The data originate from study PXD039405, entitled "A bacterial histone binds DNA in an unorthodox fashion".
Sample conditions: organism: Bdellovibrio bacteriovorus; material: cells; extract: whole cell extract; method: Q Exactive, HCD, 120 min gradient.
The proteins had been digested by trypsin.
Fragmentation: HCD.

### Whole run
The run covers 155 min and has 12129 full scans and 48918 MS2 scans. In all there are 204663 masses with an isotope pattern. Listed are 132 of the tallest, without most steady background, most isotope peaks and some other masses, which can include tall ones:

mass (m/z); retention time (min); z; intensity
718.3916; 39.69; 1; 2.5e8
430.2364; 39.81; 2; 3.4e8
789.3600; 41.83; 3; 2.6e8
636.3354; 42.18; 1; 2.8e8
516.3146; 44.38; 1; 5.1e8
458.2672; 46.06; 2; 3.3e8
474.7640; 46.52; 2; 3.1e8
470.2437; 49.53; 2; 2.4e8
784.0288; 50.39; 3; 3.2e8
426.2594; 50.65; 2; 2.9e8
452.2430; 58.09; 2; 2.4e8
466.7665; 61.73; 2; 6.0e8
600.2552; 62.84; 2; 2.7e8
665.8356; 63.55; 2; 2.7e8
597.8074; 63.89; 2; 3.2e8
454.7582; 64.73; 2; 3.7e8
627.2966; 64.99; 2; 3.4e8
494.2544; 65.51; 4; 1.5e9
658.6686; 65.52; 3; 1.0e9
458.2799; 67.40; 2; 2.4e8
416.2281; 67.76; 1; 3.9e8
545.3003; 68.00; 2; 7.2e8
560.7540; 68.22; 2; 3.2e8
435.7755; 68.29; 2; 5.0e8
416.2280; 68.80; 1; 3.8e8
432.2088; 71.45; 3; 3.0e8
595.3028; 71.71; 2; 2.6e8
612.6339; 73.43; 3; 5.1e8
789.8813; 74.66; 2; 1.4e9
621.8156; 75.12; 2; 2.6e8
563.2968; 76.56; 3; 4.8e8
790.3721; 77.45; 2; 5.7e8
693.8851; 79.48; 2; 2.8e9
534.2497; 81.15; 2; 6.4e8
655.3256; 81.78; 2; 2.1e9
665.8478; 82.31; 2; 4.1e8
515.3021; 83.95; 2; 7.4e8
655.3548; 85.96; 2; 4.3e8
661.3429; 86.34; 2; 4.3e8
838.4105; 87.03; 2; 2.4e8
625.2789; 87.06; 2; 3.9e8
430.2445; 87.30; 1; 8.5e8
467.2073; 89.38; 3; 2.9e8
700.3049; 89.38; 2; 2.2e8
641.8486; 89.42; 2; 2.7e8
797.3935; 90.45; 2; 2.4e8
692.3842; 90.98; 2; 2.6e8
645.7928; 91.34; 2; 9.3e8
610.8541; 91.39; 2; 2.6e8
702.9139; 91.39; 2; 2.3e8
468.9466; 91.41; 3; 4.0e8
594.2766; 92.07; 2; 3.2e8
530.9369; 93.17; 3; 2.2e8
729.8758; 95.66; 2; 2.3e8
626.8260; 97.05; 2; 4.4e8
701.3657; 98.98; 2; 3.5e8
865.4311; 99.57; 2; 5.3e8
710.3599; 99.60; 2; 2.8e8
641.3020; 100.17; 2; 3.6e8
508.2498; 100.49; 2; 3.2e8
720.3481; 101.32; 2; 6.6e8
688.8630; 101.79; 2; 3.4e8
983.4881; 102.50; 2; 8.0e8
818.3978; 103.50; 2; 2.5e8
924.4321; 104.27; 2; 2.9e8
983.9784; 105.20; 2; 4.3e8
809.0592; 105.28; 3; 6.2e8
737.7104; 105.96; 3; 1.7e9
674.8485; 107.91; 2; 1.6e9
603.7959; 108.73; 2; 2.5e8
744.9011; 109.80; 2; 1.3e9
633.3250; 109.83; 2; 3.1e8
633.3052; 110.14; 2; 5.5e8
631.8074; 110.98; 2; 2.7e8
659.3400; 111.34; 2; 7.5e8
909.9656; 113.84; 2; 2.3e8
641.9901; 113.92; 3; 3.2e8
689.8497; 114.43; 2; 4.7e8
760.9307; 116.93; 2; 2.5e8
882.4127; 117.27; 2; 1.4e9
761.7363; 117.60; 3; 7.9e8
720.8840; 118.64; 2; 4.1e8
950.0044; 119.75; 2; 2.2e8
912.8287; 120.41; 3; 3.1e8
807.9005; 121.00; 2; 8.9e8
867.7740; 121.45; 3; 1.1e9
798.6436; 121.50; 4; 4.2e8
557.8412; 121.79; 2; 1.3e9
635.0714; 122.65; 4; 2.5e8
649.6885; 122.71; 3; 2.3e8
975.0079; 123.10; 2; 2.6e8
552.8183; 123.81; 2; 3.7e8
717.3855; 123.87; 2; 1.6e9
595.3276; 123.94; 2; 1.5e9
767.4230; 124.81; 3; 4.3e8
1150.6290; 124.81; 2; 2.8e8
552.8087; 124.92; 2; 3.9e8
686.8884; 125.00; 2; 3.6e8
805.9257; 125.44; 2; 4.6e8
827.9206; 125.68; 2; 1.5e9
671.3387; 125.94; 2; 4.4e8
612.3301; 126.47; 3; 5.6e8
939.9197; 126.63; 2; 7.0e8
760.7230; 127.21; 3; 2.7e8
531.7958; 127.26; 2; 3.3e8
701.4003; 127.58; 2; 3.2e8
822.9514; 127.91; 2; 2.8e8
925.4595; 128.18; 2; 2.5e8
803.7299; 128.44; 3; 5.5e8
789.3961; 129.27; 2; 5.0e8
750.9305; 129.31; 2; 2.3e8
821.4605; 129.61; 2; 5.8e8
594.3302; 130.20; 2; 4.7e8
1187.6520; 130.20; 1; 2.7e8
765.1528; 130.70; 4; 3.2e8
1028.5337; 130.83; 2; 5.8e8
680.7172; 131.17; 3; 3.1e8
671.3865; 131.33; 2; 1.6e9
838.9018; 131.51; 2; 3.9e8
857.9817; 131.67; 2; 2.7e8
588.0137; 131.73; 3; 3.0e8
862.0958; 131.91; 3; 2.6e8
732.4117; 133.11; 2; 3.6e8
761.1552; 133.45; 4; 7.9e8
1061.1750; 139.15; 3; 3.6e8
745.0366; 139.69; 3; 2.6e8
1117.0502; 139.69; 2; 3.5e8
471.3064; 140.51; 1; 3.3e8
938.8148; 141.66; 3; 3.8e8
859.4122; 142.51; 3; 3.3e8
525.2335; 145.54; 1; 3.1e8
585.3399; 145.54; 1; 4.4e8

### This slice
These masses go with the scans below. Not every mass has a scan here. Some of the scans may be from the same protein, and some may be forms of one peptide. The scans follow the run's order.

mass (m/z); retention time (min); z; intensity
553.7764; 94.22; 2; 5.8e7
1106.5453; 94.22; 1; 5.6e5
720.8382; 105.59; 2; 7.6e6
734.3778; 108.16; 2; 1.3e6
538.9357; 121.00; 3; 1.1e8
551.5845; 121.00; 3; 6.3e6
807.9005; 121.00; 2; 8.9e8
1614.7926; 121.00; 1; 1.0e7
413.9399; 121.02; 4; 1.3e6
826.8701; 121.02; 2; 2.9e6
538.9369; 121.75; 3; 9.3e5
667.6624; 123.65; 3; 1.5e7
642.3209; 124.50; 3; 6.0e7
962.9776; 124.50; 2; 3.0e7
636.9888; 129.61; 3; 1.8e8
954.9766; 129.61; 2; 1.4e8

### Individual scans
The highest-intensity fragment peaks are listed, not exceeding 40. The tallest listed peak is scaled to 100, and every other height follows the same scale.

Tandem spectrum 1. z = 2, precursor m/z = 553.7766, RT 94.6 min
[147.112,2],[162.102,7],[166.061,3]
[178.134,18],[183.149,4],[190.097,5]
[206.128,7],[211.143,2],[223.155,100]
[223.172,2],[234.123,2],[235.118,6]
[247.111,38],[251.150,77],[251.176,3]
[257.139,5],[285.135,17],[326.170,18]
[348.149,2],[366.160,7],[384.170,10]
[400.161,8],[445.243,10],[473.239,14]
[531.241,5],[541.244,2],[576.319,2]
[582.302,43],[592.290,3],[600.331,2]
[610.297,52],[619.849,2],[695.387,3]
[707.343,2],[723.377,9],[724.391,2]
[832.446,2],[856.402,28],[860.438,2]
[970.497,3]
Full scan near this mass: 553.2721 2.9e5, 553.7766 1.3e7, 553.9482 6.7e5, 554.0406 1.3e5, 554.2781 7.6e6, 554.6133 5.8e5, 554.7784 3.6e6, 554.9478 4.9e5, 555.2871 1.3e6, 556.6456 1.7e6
Peak annotations:
a2	223.155
b2	251.150
PLDFH internal	610.297
y2	247.111
y7	856.402
PLD internal	326.170
FH internal	285.135
PLDF internal	473.239
y3	384.170
b6	723.377
DFH internal	400.161
y3-H2O	366.160
HP internal	235.118
FH-CO internal	257.139
y4	531.241
LP-CO internal	183.149
a6	695.387
a7	832.446
LP internal	211.143
b7	860.438
b5	576.319
Proposed peptide: HLPLDFHPM, 95%

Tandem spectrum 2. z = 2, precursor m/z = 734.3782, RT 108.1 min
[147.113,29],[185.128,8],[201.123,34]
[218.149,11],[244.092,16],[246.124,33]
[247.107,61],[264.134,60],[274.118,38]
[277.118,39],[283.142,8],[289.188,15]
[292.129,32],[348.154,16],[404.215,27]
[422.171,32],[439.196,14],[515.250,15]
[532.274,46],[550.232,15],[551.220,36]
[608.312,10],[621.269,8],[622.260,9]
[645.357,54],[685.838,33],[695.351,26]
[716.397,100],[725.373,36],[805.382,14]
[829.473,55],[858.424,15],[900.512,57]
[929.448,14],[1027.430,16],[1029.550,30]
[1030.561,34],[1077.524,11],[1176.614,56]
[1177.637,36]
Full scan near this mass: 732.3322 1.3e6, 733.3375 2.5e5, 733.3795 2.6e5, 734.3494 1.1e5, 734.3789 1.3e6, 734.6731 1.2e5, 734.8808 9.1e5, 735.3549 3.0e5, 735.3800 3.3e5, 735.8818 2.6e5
Peak annotations:
y7	716.397
a2	264.134
y9	900.512
y11	1176.614
y8	829.473
y6	645.357
y5	532.274
FE internal	277.118
b2-H2O	274.118
b4-NH3	551.220
precursor-H2O(2+)	725.373
y2-NH3	201.123
y10 13C	1030.561
b2	292.129
b3-NH3	422.171
y10	1029.550
y1	147.113
y4	404.215
QD internal	244.092
FEA internal	348.154
b4-H2O	550.232
y5-NH3	515.250
y3	289.188
b3	439.196
b7-H2O	805.382
y2	218.149
b5-NH3	622.260
b5-H2O	621.269
AI internal	185.128
Proposed peptide: QYFEAIALQDAAK, 99%

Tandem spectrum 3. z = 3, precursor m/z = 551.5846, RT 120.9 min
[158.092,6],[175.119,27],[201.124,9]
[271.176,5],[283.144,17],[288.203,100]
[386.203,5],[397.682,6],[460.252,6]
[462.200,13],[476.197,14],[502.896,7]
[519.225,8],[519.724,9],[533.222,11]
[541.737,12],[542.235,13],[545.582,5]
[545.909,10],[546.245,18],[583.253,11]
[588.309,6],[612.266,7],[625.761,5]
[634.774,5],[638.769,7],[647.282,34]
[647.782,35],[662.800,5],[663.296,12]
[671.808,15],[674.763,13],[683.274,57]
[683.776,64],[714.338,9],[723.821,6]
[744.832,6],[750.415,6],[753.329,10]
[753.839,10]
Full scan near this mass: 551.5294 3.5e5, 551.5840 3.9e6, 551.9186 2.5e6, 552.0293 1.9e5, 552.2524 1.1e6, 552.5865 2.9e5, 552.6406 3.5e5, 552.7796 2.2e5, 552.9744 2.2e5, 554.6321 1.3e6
Peak annotations:
y2	288.203
y1	175.119
precursor-NH3(3+) 13C	546.245
a2	283.144
y11(2+)	671.808
y11-NH3(2+)	663.296
precursor-NH3(3+)	545.909
y4	460.252
y5	588.309
y12-NH3(2+)	744.832
y1-NH3	158.092
y2-NH3	271.176
precursor-H2O(3+)	545.582
y3-NH3	386.203
y11-H2O(2+)	662.800
Proposed peptide: FYNLVFENQGDLR + a calcium ion in place of two protons (+37.947 Da) (site open), 90%

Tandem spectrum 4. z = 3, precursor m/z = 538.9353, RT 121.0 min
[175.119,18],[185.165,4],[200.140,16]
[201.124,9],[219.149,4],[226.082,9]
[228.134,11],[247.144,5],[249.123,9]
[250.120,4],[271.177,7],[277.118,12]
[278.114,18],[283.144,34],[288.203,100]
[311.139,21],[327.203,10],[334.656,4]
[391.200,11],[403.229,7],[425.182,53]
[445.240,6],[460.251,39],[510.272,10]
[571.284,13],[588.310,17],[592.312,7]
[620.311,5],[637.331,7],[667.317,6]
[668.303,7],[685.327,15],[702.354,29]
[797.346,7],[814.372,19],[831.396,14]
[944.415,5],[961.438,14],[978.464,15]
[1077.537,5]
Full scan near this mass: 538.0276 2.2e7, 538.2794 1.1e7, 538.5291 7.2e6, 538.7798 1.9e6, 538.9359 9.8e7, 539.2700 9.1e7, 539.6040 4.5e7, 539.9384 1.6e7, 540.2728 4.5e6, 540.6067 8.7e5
Compared with scan 3, this peptide measures about 37.95 Da lighter. Shared peaks include that scan's y1, y2, y4 and y5.
Peak annotations:
y2	288.203
b3	425.182
y4	460.251
a2	283.144
y6	702.354
b2	311.139
y7-NH3	814.372
y1	175.119
YN internal	278.114
y5	588.310
NL-CO internal	200.140
y6-NH3	685.327
y8	978.464
y7	831.396
y8-NH3	961.438
y5-NH3	571.284
FE internal	277.118
NL internal	228.134
YNL internal	391.200
NLV internal	327.203
FE-CO internal	249.123
y2-NH3	271.177
b5	637.331
y3	403.229
VF internal	247.144
y9	1077.537
b5-NH3	620.311
VF-CO internal	219.149
YN-CO internal	250.120
Proposed peptide: FYNLVFENQGDLR, 99%

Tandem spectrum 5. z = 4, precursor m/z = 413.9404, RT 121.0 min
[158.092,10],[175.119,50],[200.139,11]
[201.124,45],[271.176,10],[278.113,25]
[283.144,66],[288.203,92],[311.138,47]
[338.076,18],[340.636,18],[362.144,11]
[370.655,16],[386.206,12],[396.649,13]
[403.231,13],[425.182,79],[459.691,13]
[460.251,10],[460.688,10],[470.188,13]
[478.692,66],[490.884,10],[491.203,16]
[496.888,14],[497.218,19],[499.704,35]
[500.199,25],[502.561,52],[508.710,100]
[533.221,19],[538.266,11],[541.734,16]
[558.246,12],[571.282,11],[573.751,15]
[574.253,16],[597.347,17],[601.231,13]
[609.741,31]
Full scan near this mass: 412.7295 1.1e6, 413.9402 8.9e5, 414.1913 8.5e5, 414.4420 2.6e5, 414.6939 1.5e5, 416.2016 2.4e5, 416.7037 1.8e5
The same neutral mass as scan 3, at another charge and at about the same time. Recurring here: that scan's y1, y2 and y4.
Peak annotations:
y8(2+)	508.710
y2	288.203
b3	425.182
a2	283.144
y1	175.119
b2	311.138
y8-H2O(2+)	499.704
y8-NH3(2+)	500.199
YN internal	278.113
y3	403.231
y9(2+)	558.246
y3-NH3	386.206
y5-NH3	571.282
b4	538.266
y2-NH3	271.176
y4	460.251
y1-NH3	158.092
Proposed peptide: FYNLVFENQGDLR plus a calcium ion in place of two protons (+37.947 Da), site not determined, 90%

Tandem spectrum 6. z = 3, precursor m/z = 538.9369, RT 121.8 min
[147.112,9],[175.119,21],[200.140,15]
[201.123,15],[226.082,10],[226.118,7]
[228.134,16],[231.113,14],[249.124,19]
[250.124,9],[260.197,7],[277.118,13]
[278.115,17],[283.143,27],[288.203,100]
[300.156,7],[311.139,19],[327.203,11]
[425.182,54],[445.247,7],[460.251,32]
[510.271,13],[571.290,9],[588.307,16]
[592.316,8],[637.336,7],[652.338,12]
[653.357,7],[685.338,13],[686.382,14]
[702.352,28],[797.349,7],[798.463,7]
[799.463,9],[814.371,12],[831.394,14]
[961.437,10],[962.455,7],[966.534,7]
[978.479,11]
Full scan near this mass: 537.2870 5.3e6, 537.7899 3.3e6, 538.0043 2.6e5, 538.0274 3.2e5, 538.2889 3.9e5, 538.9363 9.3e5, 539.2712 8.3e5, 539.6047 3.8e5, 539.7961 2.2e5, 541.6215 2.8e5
Same precursor as scan 4. Recurring here: scan 4's b3, b5, y1, y2, y4, y5, y6 and y7.
Peak annotations:
y2	288.203
b3	425.182
y4	460.251
y6	702.352
a2	283.143
y1	175.119
b2	311.139
FE-CO internal	249.124
YN internal	278.115
NL internal	228.134
y5	588.307
NL-CO internal	200.140
y7	831.394
FE internal	277.118
y7-NH3	814.371
NLV internal	327.203
y8-NH3	961.437
b5	637.336
Proposed peptide: FYNLVFENQGDLR, 99%

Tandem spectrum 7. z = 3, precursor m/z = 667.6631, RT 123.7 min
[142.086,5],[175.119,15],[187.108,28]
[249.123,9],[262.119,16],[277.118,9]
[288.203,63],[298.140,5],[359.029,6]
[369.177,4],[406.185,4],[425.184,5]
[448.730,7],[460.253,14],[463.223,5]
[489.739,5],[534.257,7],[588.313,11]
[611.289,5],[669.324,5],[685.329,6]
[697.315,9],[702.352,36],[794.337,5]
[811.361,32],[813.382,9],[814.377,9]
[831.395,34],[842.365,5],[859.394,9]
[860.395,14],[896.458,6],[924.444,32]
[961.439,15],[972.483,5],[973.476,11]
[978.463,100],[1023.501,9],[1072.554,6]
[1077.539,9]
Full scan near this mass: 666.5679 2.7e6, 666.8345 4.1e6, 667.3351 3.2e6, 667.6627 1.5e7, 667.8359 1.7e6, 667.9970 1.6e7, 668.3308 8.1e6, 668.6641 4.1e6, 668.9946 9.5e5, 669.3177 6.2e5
Relative to scan 6, the neutral mass is about 386.18 Da heavier. Recurring here: scan 6's y1, y2, y4, y5, y6 and y7. Moved by the same mass: that scan's b2 to 697.315 (b5 here), b3 to 811.361 (b6 here), b5 to 1023.501 (b8 here).
Peak annotations:
y8	978.463
y2	288.203
y6	702.352
y7	831.395
b7	924.444
b6	811.361
y1	175.119
y8-NH3	961.439
y4	460.253
y5	588.313
y9	1077.539
y7-NH3	814.377
FE-CO internal	249.123
b5	697.315
y7-H2O	813.382
b8	1023.501
FE internal	277.118
b4	534.257
y6-NH3	685.329
b6-NH3	794.337
y8(2+)	489.739
a5	669.324
FYN internal	425.184
b6(2+)	406.185
b3-H2O	369.177
Proposed peptide: AEK[Carboxymethyl]FYNLVFENQGDLR, 70%

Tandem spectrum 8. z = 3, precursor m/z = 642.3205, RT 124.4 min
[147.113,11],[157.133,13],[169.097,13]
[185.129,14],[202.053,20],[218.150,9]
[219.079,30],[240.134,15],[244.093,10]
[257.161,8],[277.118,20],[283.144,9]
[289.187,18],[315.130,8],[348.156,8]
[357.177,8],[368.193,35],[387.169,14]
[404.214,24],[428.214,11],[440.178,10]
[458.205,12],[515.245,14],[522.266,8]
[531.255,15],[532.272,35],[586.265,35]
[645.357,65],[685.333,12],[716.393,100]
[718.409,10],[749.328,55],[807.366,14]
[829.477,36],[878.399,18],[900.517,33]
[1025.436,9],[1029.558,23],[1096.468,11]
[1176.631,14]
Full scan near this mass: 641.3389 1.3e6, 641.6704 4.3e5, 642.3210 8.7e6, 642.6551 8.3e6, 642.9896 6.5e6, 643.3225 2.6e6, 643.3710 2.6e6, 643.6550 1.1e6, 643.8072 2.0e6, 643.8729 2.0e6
Against scan 2, this peptide measures about 457.20 Da heavier. The peaks in common include that scan's y4, y5, y6, y7, y8, y9, y10 and y11. Moved by the same mass: that scan's b2 to 749.328 (b7 here).
Peak annotations:
y7	716.393
y6	645.357
b7	749.328
y8	829.477
y5	532.272
b6	586.265
PAAQ internal	368.193
y9	900.517
b2	219.079
y4	404.214
y10	1029.558
FE internal	277.118
y3	289.187
PAAQY internal	531.255
PAA internal	240.134
y5-NH3	515.245
b4	387.169
AI internal	185.129
y11	1176.631
AI-CO internal	157.133
PA internal	169.097
b7-CH4SO	685.333
b5	458.205
ALQD internal	428.214
y1	147.113
b10	1096.468
QD internal	244.093
YFE internal	440.178
b9	1025.436
y2	218.150
b6-CH4SO	522.266
LQD internal	357.177
FEA internal	348.156
QDA internal	315.130
Proposed peptide: AM[Oxidation]PAAQYFEAIALQDAAK, 99%

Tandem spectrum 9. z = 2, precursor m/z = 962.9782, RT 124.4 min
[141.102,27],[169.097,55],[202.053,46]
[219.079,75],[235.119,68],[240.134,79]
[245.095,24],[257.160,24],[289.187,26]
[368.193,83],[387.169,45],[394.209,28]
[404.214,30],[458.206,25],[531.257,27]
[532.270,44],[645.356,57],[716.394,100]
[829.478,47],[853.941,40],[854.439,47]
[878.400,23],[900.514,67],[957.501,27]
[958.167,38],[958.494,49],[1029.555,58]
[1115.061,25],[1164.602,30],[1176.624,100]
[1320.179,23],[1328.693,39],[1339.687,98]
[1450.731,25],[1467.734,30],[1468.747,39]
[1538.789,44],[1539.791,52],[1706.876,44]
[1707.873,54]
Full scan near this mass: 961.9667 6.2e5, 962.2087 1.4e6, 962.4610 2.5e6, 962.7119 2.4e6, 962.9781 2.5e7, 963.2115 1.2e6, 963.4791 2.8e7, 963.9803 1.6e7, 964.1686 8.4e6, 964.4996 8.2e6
The same neutral mass as scan 8, in a different charge state and at about the same time. Recurring here: scan 8's y4, y5, y6, y7, y8, y9, y10 and y11.
Peak annotations:
y11	1176.624
y7	716.394
y12	1339.687
PAAQ internal	368.193
PAA internal	240.134
b2	219.079
y9	900.514
y10	1029.555
y6	645.356
PA internal	169.097
y16 13C	1707.873
y14 13C	1539.791
y8	829.478
y16(2+) 13C	854.439
b4	387.169
y5	532.270
y14	1538.789
y16	1706.876
y16(2+)	853.941
y13 13C	1468.747
y4	404.214
y13	1467.734
b5-CH4SO	394.209
PAAQY internal	531.257
PA-CO internal	141.102
y3	289.187
b5	458.206
y13-NH3	1450.731
M[Oxidation]P internal	245.095
Proposed peptide: AM[Oxidation]PAAQYFEAIALQDAAK, 99%

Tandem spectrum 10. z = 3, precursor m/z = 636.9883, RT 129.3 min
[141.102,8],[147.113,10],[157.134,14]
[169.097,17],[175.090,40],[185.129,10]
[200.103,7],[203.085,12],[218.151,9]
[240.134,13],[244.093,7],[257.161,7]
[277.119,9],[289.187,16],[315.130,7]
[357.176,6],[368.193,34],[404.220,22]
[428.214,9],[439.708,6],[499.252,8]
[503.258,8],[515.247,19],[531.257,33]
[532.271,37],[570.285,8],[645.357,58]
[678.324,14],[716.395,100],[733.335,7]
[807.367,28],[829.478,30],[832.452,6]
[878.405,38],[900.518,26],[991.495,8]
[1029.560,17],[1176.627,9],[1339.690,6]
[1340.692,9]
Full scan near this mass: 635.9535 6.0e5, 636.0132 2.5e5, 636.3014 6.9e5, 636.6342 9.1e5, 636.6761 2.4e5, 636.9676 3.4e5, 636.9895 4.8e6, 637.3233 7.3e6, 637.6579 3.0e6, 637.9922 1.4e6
Compared with scan 8, this peptide measures about 16.00 Da lighter. Recurring here: that scan's y3, y5, y6, y7, y8, y9, y10 and y11. Moved by the same mass: scan 8's b2 to 203.085, b7 to 733.335.
Peak annotations:
y7	716.395
y6	645.357
a2	175.090
y5	532.271
PAAQ internal	368.193
PAAQY internal	531.257
y8	829.478
y9	900.518
y5-NH3	515.247
PA internal	169.097
y10	1029.560
y3	289.187
AI-CO internal	157.134
PAAQYF internal	678.324
PAA internal	240.134
b2	203.085
AI internal	185.129
y1	147.113
y2	218.151
y12 13C	1340.692
y11	1176.627
ALQD internal	428.214
FE internal	277.119
PA-CO internal	141.102
AQ internal	200.103
QD internal	244.093
QDA internal	315.130
b7	733.335
LQD internal	357.176
y12	1339.690
Proposed peptide: AMPAAQYFEAIALQDAAK, 99%

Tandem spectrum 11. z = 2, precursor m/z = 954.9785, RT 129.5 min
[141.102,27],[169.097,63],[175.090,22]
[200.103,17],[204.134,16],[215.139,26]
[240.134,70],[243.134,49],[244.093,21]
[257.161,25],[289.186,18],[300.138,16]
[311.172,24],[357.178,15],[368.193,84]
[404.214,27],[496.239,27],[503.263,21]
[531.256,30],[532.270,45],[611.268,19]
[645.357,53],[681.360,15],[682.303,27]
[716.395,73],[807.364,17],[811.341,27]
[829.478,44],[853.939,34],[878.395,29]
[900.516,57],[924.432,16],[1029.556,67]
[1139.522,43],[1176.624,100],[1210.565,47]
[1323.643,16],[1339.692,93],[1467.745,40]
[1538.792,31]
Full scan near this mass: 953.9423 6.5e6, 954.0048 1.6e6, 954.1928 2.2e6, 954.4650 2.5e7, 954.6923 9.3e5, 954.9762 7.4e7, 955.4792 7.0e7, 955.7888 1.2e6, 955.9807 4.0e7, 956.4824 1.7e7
The same neutral mass as scan 10, in a different charge state and at about the same time. Recurring here: that scan's y5, y6, y7, y8, y9, y10, y11 and y12.
Peak annotations:
y11	1176.624
y12	1339.692
PAAQ internal	368.193
y7	716.395
PAA internal	240.134
y10	1029.556
PA internal	169.097
y9	900.516
y6	645.357
y5	532.270
y8	829.478
y13	1467.745
y16(2+)	853.939
y14	1538.792
PAAQY internal	531.256
y4	404.214
PA-CO internal	141.102
a2	175.090
QD internal	244.093
y3	289.186
AQ internal	200.103
b3	300.138
LQD internal	357.178
Proposed peptide: AMPAAQYFEAIALQDAAK, 99%

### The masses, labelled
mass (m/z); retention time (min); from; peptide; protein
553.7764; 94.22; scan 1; HLPLDFHPM; Disulfide interchange protein (Q6MPQ8)
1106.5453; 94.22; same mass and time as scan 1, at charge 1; HLPLDFHPM; Disulfide interchange protein (Q6MPQ8)
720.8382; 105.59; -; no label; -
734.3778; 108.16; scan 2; QYFEAIALQDAAK; Disulfide interchange protein (Q6MPQ8)
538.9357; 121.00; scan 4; FYNLVFENQGDLR; Disulfide interchange protein (Q6MPQ8)
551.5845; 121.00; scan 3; FYNLVFENQGDLR + a calcium ion in place of two protons (+37.947 Da) (site open); Disulfide interchange protein (Q6MPQ8)
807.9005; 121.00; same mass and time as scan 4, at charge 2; FYNLVFENQGDLR; Disulfide interchange protein (Q6MPQ8)
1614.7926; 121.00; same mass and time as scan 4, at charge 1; FYNLVFENQGDLR; Disulfide interchange protein (Q6MPQ8)
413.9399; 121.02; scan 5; FYNLVFENQGDLR plus a calcium ion in place of two protons (+37.947 Da), site not determined; Disulfide interchange protein (Q6MPQ8)
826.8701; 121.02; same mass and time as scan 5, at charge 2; FYNLVFENQGDLR with a calcium ion in place of two protons (+37.947 Da); the site is not settled; Disulfide interchange protein (Q6MPQ8)
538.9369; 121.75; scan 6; FYNLVFENQGDLR; Disulfide interchange protein (Q6MPQ8)
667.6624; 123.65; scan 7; AEK[Carboxymethyl]FYNLVFENQGDLR (uncertain); Disulfide interchange protein (Q6MPQ8), if the peptide is right
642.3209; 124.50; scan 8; AM[Oxidation]PAAQYFEAIALQDAAK; Disulfide interchange protein (Q6MPQ8)
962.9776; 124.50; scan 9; AM[Oxidation]PAAQYFEAIALQDAAK; Disulfide interchange protein (Q6MPQ8)
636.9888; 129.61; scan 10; AMPAAQYFEAIALQDAAK; Disulfide interchange protein (Q6MPQ8)
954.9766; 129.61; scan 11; AMPAAQYFEAIALQDAAK; Disulfide interchange protein (Q6MPQ8)

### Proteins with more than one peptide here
- Scans 1, 2, 3, 4, 5, 6, 8, 9, 10 and 11: 4 peptides of Disulfide interchange protein (Bd0789, Q6MPQ8). These scans cover residues 138-164 and 168-180 of its 260 residues. Scan 7 may belong here too.